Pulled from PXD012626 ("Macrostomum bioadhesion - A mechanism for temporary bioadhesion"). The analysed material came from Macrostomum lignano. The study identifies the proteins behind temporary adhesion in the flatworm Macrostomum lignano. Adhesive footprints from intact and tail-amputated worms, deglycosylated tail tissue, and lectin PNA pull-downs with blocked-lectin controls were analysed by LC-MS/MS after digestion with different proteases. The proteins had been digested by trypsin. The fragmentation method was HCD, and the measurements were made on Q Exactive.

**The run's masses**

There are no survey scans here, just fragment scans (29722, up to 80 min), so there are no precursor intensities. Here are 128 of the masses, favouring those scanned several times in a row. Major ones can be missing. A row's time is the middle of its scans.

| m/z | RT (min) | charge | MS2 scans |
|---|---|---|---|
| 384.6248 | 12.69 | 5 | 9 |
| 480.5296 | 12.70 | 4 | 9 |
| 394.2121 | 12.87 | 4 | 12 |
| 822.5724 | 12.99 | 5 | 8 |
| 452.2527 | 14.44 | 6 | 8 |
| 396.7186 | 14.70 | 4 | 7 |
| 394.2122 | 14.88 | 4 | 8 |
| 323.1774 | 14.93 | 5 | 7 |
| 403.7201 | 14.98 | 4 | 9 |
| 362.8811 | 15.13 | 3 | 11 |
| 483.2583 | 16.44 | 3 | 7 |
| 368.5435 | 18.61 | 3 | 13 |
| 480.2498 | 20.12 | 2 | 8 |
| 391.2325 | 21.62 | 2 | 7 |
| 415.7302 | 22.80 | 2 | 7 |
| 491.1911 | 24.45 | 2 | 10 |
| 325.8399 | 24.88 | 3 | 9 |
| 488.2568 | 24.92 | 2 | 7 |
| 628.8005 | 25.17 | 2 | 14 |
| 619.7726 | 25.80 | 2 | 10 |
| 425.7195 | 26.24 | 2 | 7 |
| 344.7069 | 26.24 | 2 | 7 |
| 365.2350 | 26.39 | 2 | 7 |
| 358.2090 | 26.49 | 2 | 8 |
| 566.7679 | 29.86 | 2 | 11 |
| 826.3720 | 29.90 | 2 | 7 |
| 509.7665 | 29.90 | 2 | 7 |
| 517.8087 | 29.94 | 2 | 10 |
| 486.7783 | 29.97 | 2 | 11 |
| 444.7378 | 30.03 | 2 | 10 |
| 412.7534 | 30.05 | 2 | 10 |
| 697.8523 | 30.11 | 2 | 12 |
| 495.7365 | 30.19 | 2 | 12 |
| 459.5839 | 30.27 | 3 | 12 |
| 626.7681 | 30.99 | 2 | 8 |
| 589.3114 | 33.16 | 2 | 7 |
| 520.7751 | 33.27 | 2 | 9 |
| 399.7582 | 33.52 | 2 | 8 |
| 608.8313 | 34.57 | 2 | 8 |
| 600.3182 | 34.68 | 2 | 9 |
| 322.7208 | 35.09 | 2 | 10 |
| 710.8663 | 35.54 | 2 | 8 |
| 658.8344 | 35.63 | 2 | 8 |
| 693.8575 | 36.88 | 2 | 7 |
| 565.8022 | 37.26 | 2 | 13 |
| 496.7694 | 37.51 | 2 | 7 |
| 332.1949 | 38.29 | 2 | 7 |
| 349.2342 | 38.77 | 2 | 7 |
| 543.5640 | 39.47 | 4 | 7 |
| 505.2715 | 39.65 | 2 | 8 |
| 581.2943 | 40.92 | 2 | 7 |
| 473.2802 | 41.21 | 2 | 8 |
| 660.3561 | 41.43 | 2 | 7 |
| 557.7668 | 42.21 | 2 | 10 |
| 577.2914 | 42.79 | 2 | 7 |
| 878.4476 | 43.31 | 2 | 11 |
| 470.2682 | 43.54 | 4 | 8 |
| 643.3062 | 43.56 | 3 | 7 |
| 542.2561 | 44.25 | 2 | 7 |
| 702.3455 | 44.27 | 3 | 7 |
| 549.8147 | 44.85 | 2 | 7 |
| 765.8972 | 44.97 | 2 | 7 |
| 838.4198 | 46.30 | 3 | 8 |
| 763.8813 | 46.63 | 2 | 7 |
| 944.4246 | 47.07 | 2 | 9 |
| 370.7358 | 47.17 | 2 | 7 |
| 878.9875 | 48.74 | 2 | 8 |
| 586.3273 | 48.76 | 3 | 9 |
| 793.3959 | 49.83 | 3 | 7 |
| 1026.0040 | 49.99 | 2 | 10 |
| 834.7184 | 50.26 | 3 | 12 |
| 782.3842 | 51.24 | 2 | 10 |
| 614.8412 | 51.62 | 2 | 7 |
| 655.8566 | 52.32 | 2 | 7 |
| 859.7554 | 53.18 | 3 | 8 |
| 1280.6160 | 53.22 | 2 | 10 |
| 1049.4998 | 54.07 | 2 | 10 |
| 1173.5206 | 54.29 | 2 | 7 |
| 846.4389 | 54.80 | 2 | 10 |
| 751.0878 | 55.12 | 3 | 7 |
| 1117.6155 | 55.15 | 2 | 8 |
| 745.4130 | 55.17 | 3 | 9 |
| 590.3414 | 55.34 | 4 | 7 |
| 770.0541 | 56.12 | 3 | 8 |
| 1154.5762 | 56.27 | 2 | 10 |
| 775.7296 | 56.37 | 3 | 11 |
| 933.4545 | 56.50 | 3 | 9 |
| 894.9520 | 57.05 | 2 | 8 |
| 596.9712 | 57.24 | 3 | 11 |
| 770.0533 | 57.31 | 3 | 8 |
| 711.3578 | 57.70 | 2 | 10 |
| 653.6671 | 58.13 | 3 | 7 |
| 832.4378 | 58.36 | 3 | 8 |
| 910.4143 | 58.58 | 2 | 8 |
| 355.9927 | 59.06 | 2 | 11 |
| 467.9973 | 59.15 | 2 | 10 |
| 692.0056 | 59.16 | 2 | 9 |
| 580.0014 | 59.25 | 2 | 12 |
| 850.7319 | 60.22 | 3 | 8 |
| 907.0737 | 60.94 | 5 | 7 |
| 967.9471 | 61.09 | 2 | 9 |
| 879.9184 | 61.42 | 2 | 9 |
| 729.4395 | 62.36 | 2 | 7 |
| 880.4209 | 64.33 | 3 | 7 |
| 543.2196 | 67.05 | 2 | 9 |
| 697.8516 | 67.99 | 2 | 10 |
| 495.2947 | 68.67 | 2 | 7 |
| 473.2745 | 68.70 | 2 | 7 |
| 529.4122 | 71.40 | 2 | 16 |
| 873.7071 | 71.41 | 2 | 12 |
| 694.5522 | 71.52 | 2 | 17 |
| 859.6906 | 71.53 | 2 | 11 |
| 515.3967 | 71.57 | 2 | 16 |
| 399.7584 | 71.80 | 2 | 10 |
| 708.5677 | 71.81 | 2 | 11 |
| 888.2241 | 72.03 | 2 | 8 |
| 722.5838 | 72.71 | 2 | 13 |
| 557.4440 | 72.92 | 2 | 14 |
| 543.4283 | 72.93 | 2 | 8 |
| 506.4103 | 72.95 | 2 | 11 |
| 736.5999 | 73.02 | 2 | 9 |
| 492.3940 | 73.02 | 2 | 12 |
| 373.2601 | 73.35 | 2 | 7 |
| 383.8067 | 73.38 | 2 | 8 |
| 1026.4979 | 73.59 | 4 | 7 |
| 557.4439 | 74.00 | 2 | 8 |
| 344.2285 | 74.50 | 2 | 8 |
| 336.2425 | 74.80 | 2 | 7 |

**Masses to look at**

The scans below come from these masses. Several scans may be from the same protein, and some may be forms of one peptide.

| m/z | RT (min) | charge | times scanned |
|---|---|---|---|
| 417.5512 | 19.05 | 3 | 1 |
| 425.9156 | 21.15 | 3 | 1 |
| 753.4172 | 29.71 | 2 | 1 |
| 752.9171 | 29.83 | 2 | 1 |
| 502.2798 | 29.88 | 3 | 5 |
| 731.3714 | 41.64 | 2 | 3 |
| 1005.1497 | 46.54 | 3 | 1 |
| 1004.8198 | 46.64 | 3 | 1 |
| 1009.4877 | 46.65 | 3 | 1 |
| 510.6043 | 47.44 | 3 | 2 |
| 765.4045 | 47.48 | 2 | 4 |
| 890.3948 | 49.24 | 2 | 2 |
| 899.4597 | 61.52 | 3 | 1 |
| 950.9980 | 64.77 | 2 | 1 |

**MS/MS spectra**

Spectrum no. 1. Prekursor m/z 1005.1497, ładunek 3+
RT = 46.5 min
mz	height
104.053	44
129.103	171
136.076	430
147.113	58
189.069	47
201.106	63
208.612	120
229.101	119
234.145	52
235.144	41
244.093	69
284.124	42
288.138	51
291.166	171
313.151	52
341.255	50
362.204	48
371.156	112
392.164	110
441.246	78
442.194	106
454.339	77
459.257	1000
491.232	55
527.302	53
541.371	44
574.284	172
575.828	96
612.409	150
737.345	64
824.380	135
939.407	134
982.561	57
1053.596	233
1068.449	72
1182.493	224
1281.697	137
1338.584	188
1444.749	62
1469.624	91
Marked peaks:
mz,ion
104.05,imm M
129.10,y1-H2O
136.08,imm Y
147.11,y1
189.07,internal-MG
201.11,internal-PM-CO
229.10,internal-PM
234.15,y2
244.09,internal-NE
284.12,internal-DAP
288.14,internal-VMG
291.17,y3
313.15,internal-PAGS
341.26,b3
362.20,y4
371.16,internal-PSAD
392.16,internal-PMY
441.25,y5-H2O
442.19,internal-PSADA
454.34,b4
459.26,y5
491.23,internal-PMYV
527.30,b11²⁺
541.37,b5
574.28,y6
575.83,b12²⁺
612.41,b6
737.35,y7
824.38,y8
939.41,y9
982.56,b10
1053.60,b11
1068.45,y10
1182.49,y11
1281.70,b13
1338.58,y13
1444.75,b14
1469.62,y14
Top candidate: KVIISAPSADAPMYVMGVNEDSYDPAGSK as its M+1 isotope
Confidence in the match: confident, 99%
Protein: Uncharacterized protein (BOX15_Mlig029440g2, A0A267F303)

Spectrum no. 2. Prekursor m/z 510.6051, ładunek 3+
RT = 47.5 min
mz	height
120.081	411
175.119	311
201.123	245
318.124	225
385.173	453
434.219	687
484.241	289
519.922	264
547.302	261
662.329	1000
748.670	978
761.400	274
Marked peaks:
mz,ion
175.12,y1
318.12,y2-NH3
385.17,internal-PTAD
434.22,y3
484.24,b5
547.30,y4
662.33,y5
761.40,y6
Top candidate: VPTADVSVVDLVC[+57.0215]R
Confidence in the match: probable, 90%
Protein: Uncharacterized protein (BOX15_Mlig029440g2, A0A267F303)

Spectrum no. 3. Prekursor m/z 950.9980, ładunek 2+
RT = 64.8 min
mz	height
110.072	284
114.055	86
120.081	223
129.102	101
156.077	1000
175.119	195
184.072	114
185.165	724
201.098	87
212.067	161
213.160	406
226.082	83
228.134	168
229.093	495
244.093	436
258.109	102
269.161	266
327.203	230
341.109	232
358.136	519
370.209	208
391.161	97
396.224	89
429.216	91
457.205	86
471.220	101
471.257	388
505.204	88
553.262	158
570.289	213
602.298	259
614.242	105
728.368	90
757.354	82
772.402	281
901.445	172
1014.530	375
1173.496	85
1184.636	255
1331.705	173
Marked peaks:
mz,ion
110.07,imm H
120.08,imm F
156.08,y1
185.17,a2
201.10,internal-NN-CO
213.16,b2
226.08,internal-NE-H2O
228.13,internal-IN
229.09,internal-NN
244.09,internal-NE
269.16,y2
327.20,b3
358.14,internal-NNE
370.21,y3
391.16,internal-NEF
471.22,internal-INNE
471.26,y4
505.20,internal-NNEF
553.26,b5-NH3
570.29,b5
602.30,y5
757.35,b7-NH3
772.40,y7
901.45,y8
1014.53,y9
1184.64,y11
1331.71,y12
Top candidate: VINNEFGILEGLMTTIH
Confidence in the match: confident, 99%
Protein: Uncharacterized protein (BOX15_Mlig029440g2, A0A267F303)

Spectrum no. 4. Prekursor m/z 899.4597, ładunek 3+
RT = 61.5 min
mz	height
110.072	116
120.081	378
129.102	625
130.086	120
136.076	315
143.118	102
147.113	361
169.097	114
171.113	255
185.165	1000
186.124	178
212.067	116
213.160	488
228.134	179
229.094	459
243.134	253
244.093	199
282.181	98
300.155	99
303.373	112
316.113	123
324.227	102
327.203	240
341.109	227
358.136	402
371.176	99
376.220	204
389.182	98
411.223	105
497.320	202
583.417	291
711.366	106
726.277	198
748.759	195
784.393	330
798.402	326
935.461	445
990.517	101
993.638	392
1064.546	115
Marked peaks:
mz,ion
110.07,imm H
120.08,imm F
129.10,y1-H2O
130.09,y1-NH3
136.08,imm Y
143.12,internal-GI-CO
147.11,y1
171.11,internal-GI
185.17,a2
213.16,b2
228.13,internal-IN
229.09,internal-NN
243.13,internal-LE
244.09,internal-NE
300.16,internal-LEG
327.20,b3
358.14,internal-NNE
376.22,y3
711.37,y6
784.39,y14²⁺
798.40,y7
935.46,y8
990.52,y18²⁺
Top candidate: VINNEFGILEGLM[+15.9949]TTIHSYTATQK
Confidence in the match: probable, 90%
Protein: Uncharacterized protein (BOX15_Mlig029440g2, A0A267F303)

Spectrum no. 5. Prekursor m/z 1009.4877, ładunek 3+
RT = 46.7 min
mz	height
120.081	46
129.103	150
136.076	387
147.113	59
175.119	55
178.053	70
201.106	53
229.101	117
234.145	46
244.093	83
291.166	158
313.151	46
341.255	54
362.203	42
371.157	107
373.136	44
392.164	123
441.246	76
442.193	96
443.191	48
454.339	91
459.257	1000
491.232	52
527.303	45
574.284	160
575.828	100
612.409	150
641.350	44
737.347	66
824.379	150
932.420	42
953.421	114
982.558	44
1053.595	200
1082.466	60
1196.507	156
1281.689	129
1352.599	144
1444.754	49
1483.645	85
Marked peaks:
mz,ion
129.10,y1-H2O
136.08,imm Y
147.11,y1
201.11,internal-PM-CO
229.10,internal-PM
234.15,y2
244.09,internal-NE
291.17,y3
313.15,internal-PAGS
341.26,b3
362.20,y4
371.16,internal-PSAD
373.14,internal-NEE
392.16,internal-PMY
441.25,y5-H2O
442.19,internal-PSADA
454.34,b4
459.26,y5
491.23,internal-PMYV
527.30,b11²⁺
574.28,y6
575.83,b12²⁺
612.41,b6
641.35,b13²⁺
737.35,y7
824.38,y8
953.42,y9
982.56,b10
1053.60,b11
1082.47,y10
1196.51,y11
1281.69,b13
1352.60,y13
1444.75,b14
1483.65,y14
Top candidate: KVIISAPSADAPMYVMGVNEESYDPAGSK
Confidence in the match: confident, 99%
Protein: a variant or close relative of Uncharacterized protein (BOX15_Mlig029440g2, A0A267F303)

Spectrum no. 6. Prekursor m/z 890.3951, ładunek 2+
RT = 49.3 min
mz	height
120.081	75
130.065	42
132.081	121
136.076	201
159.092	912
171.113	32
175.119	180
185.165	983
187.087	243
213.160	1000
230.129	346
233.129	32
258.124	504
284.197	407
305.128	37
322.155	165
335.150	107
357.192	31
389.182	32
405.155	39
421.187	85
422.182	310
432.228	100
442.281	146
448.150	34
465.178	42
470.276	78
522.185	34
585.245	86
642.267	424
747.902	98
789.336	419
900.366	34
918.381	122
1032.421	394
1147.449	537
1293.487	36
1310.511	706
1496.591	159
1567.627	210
Marked peaks:
mz,ion
120.08,imm F
136.08,imm Y
159.09,imm W
171.11,internal-VA
175.12,y1
185.17,a2
213.16,b2
230.13,internal-AW-CO
258.12,internal-AW
284.20,b3
335.15,y2
357.19,internal-VAW
405.16,y3-NH3
421.19,internal-AWY
422.18,y3
442.28,a4
465.18,internal-WYD
470.28,b4
522.19,internal-YDNE
585.25,y4
642.27,y5
789.34,y6
900.37,y7-H2O
918.38,y7
1032.42,y8
1147.45,y9
1293.49,y10-NH3
1310.51,y10
1496.59,y11
1567.63,y12
Top candidate: LVAWYDNEFGYSC[+57.0215]R
Confidence in the match: confident, 99%
Protein: Uncharacterized protein (BOX15_Mlig029440g2, A0A267F303)

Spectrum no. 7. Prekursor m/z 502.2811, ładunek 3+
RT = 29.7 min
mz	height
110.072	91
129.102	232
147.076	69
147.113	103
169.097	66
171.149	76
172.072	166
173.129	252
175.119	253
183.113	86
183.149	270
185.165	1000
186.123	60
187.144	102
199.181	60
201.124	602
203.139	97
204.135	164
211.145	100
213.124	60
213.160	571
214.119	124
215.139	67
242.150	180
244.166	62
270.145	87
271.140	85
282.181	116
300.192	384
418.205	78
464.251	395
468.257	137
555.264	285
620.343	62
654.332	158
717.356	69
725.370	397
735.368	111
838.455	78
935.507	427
Marked peaks:
mz,ion
110.07,imm H
172.07,internal-NG
175.12,y1
183.15,internal-PI-CO
185.17,a2
186.12,internal-VN-CO
211.15,internal-PI
213.16,b2
214.12,internal-VN
271.14,internal-VNG
282.18,internal-PIA
418.21,y3
468.26,y8²⁺
555.26,y4
654.33,y5
725.37,y6
838.46,y7
935.51,y8
Top candidate: LVVNGSPIAVHNER
Confidence in the match: confident, 99%
Protein: Uncharacterized protein (BOX15_Mlig029440g2, A0A267F303)

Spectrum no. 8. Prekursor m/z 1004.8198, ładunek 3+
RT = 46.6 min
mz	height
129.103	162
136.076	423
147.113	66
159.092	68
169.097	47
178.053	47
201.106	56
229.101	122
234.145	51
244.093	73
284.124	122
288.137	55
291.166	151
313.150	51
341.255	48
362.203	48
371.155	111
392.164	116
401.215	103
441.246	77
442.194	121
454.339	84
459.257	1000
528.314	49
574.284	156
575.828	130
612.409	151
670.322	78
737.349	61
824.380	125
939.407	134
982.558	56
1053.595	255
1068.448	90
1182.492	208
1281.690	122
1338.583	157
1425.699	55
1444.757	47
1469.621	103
Marked peaks:
mz,ion
129.10,y1-H2O
136.08,imm Y
147.11,y1
169.10,internal-AP
201.11,internal-PM-CO
229.10,internal-PM
234.15,y2
244.09,internal-NE
284.12,internal-DAP
288.14,internal-VMG
291.17,y3
313.15,internal-PAGS
341.26,b3
362.20,y4
371.16,internal-PSAD
392.16,internal-PMY
441.25,y5-H2O
442.19,internal-PSADA
454.34,b4
459.26,y5
574.28,y6
575.83,b12²⁺
612.41,b6
737.35,y7
824.38,y8
939.41,y9
982.56,b10
1053.60,b11
1068.45,y10
1182.49,y11
1281.69,b13
1338.58,y13
1444.76,b14
1469.62,y14
Top candidate: KVIISAPSADAPMYVMGVNEDSYDPAGSK
Confidence in the match: confident, 99%
Protein: Uncharacterized protein (BOX15_Mlig029440g2, A0A267F303)

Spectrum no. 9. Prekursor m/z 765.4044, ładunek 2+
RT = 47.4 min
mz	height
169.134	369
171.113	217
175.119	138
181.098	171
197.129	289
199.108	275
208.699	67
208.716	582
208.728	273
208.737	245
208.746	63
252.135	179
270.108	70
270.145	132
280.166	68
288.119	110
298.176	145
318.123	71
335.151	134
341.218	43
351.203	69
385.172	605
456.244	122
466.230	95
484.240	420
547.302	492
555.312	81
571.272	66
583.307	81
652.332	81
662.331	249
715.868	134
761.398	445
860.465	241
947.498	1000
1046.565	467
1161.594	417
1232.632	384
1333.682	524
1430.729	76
The same neutral mass as scan 2, at another charge and at about the same time. The peaks in common include scan 2's b5, y1, y4, y5 and y6.
Marked peaks:
mz,ion
169.13,a2
171.11,internal-PT-CO
175.12,y1
181.10,internal-PT-H2O
197.13,b2
199.11,internal-PT
252.14,internal-PTA-H2O
270.11,internal-TAD-H2O
270.15,internal-PTA
280.17,b3-H2O
288.12,internal-TAD
298.18,b3
318.12,y2-NH3
335.15,y2
351.20,b4-H2O
385.17,internal-PTAD
456.24,a5
466.23,b5-H2O
484.24,b5
547.30,y4
555.31,a6
571.27,internal-PTADVS
583.31,b6
652.33,b7-H2O
662.33,y5
715.87,y13²⁺
761.40,y6
860.47,y7
947.50,y8
1046.57,y9
1161.59,y10
1232.63,y11
1333.68,y12
1430.73,y13
Top candidate: VPTADVSVVDLVC[+57.0215]R
Confidence in the match: confident, 99%
Protein: Uncharacterized protein (BOX15_Mlig029440g2, A0A267F303)

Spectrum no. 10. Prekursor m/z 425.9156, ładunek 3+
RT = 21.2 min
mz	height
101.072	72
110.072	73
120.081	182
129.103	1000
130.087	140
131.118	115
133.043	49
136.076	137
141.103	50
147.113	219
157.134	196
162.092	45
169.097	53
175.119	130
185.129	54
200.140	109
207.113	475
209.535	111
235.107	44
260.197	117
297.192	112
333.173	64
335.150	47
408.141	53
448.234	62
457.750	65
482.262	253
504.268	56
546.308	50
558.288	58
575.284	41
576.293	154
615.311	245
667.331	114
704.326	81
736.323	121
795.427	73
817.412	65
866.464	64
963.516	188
Marked peaks:
mz,ion
129.10,y1-H2O
130.09,y1-NH3
136.08,imm Y
147.11,y1
157.13,a2
185.13,b2
260.20,y2
297.19,internal-AKP
408.14,internal-YDE
482.26,y8²⁺
504.27,y4
546.31,y9²⁺
575.28,internal-PAKYD
667.33,y5
704.33,internal-PAKYDE
795.43,y6
866.46,y7
963.52,y8
Top candidate: LAKPAKYDEIK
Confidence in the match: confident, 99%
Protein: Uncharacterized protein (BOX15_Mlig029440g2, A0A267F303)

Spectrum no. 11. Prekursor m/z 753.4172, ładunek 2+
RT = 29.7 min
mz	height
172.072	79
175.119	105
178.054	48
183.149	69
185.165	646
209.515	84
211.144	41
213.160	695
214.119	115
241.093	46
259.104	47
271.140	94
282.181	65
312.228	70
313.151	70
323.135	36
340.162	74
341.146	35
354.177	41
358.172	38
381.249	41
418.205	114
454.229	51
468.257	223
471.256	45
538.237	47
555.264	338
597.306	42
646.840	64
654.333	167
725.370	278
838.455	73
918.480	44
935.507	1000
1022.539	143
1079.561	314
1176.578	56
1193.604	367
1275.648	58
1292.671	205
Marked peaks:
mz,ion
172.07,internal-NG
175.12,y1
183.15,internal-PI-CO
185.17,a2
211.14,internal-PI
213.16,b2
214.12,internal-VN
241.09,internal-NGS-H2O
259.10,internal-NGS
271.14,internal-VNG
282.18,internal-PIA
312.23,b3
358.17,internal-VNGS
381.25,internal-PIAV
418.21,y3
468.26,y8²⁺
538.24,y4-NH3
555.26,y4
597.31,y11²⁺
646.84,y12²⁺
654.33,y5
725.37,y6
838.46,y7
918.48,y8-NH3
935.51,y8
1022.54,y9
1079.56,y10
1176.58,y11-NH3
1193.60,y11
1275.65,y12-NH3
1292.67,y12
Top candidate: LVVNGSPIAVHNER as its M+1 isotope
Confidence in the match: confident, 99%
Protein: Uncharacterized protein (BOX15_Mlig029440g2, A0A267F303)

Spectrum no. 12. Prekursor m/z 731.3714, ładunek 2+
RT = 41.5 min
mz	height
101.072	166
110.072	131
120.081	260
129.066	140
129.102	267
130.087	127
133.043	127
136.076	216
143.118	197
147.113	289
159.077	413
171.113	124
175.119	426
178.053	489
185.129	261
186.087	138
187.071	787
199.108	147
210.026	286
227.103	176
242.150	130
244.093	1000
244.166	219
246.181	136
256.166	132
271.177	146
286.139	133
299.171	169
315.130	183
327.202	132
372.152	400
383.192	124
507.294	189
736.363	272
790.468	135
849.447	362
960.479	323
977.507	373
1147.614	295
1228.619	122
Marked peaks:
mz,ion
101.07,imm Q
120.08,imm F
129.07,internal-AG
129.10,y1-H2O
130.09,y1-NH3
143.12,internal-GI-CO
147.11,y1
159.08,a2
171.11,internal-GI
186.09,internal-GAG
187.07,b2
242.15,internal-IQ
244.09,b3
246.18,y2
299.17,internal-GIQ
315.13,b4
372.15,b5
507.29,y4
736.36,y6
849.45,y7
960.48,y8-NH3
977.51,y8
1147.61,y10
Top candidate: DAGAGIQLNDNFVK
Confidence in the match: confident, 99%
Protein: Uncharacterized protein (BOX15_Mlig029440g2, A0A267F303)

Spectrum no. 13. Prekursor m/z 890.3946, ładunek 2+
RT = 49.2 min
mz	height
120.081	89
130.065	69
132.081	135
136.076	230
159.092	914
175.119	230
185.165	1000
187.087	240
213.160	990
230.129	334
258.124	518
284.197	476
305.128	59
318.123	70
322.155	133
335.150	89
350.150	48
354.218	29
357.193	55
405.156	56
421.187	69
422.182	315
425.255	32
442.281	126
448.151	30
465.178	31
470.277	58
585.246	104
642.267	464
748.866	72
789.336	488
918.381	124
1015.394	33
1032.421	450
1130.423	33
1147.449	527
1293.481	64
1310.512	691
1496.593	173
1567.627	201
Same precursor as scan 6 and at about the same time. The peaks in common include that scan's y5, y6, y7, y8, y9, y10, y11 and y12.
Marked peaks:
mz,ion
120.08,imm F
136.08,imm Y
159.09,imm W
175.12,y1
185.17,a2
213.16,b2
230.13,internal-AW-CO
258.12,internal-AW
284.20,b3
318.12,y2-NH3
322.16,internal-WY-CO
335.15,y2
350.15,internal-WY
357.19,internal-VAW
405.16,y3-NH3
421.19,internal-AWY
422.18,y3
442.28,a4
465.18,internal-WYD
470.28,b4
585.25,y4
642.27,y5
789.34,y6
918.38,y7
1015.39,y8-NH3
1032.42,y8
1130.42,y9-NH3
1147.45,y9
1293.48,y10-NH3
1310.51,y10
1496.59,y11
1567.63,y12
Top candidate: LVAWYDNEFGYSC[+57.0215]R
Confidence in the match: confident, 99%
Protein: Uncharacterized protein (BOX15_Mlig029440g2, A0A267F303)

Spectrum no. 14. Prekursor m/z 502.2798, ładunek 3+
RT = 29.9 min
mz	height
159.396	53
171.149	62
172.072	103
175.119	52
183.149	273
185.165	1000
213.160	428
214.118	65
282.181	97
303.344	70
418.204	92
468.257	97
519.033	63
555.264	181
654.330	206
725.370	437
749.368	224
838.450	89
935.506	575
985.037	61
Same precursor as scan 7 and at about the same time. Recurring here: that scan's y1, y3, y4, y5, y6, y7, y8 and y8²⁺.
Marked peaks:
mz,ion
172.07,internal-NG
175.12,y1
185.17,a2
213.16,b2
214.12,internal-VN
282.18,internal-PIA
418.20,y3
468.26,y8²⁺
555.26,y4
654.33,y5
725.37,y6
838.45,y7
935.51,y8
Top candidate: LVVNGSPIAVHNER
Confidence in the match: confident, 99%
Protein: Uncharacterized protein (BOX15_Mlig029440g2, A0A267F303)

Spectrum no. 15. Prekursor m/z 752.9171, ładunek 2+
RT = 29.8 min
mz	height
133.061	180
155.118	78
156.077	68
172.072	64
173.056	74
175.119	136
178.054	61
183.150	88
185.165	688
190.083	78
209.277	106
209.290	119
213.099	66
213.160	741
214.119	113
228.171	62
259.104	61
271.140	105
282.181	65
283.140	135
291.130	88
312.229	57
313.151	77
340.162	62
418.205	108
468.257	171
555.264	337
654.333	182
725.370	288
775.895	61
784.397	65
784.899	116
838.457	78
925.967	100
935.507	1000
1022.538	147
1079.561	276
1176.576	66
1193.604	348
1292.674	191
Same neutral mass as scan 7, in a different charge state and at about the same time. Recurring here: scan 7's y1, y3, y4, y5, y6, y7, y8 and y8²⁺.
Marked peaks:
mz,ion
172.07,internal-NG
175.12,y1
185.17,a2
213.16,b2
214.12,internal-VN
259.10,internal-NGS
271.14,internal-VNG
282.18,internal-PIA
312.23,b3
418.21,y3
468.26,y8²⁺
555.26,y4
654.33,y5
725.37,y6
838.46,y7
935.51,y8
1022.54,y9
1079.56,y10
1176.58,y11-NH3
1193.60,y11
1292.67,y12
Top candidate: LVVNGSPIAVHNER
Confidence in the match: confident, 99%
Protein: Uncharacterized protein (BOX15_Mlig029440g2, A0A267F303)

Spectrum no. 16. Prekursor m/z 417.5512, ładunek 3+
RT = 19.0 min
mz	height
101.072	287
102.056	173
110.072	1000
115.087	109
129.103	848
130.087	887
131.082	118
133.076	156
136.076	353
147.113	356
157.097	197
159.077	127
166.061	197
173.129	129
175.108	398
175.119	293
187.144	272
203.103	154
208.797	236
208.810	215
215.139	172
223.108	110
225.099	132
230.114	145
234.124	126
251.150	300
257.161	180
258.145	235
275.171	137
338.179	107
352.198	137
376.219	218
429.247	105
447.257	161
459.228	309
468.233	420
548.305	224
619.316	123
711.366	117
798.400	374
Against scan 4, this peptide measures about 1445.73 Da lighter. The peaks in common include scan 4's y1, y3, y6 and y7.
Marked peaks:
mz,ion
101.07,imm Q
110.07,imm H
129.10,y1-H2O
130.09,y1-NH3
136.08,imm Y
147.11,y1
175.11,a2
187.14,internal-TI-CO
203.10,b2
215.14,internal-TI
225.10,internal-HS
230.11,internal-TQ
251.15,internal-IH
257.16,y2-H2O
258.15,y2-NH3
275.17,y2
352.20,internal-TIH
376.22,y3
429.25,y4-H2O
447.26,y4
459.23,y8-H2O²⁺
468.23,y8²⁺
548.31,y5
711.37,y6
798.40,y7
Top candidate: TTIHSYTATQK
Confidence in the match: confident, 99%
Protein: Uncharacterized protein (BOX15_Mlig029440g2, A0A267F303)

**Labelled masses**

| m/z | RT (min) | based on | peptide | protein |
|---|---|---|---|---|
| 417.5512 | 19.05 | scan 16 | TTIHSYTATQK | Uncharacterized protein (A0A267F303) |
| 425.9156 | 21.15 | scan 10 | LAKPAKYDEIK | Uncharacterized protein (A0A267F303) |
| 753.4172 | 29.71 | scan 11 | LVVNGSPIAVHNER as its M+1 isotope | Uncharacterized protein (A0A267F303) |
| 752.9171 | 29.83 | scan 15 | LVVNGSPIAVHNER | Uncharacterized protein (A0A267F303) |
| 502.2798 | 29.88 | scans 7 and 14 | LVVNGSPIAVHNER | Uncharacterized protein (A0A267F303) |
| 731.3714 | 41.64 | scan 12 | DAGAGIQLNDNFVK | Uncharacterized protein (A0A267F303) |
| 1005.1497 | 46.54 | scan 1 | KVIISAPSADAPMYVMGVNEDSYDPAGSK as its M+1 isotope | Uncharacterized protein (A0A267F303) |
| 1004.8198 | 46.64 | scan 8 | KVIISAPSADAPMYVMGVNEDSYDPAGSK | Uncharacterized protein (A0A267F303) |
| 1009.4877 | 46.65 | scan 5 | KVIISAPSADAPMYVMGVNEESYDPAGSK | a variant or close relative of Uncharacterized protein (A0A267F303) |
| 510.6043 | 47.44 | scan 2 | VPTADVSVVDLVC[+57.0215]R | Uncharacterized protein (A0A267F303) |
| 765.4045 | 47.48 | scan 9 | VPTADVSVVDLVC[+57.0215]R | Uncharacterized protein (A0A267F303) |
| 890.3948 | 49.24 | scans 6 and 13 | LVAWYDNEFGYSC[+57.0215]R | Uncharacterized protein (A0A267F303) |
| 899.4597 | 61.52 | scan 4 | VINNEFGILEGLM[+15.9949]TTIHSYTATQK | Uncharacterized protein (A0A267F303) |
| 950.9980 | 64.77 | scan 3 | VINNEFGILEGLMTTIH | Uncharacterized protein (A0A267F303) |

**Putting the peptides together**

- Scans 1, 2, 3, 4, 5, 6, 7, 8, 9, 10, 11, 12, 13, 14, 15 and 16: 10 peptides of Uncharacterized protein (BOX15_Mlig029440g2, A0A267F303) or of its close relatives.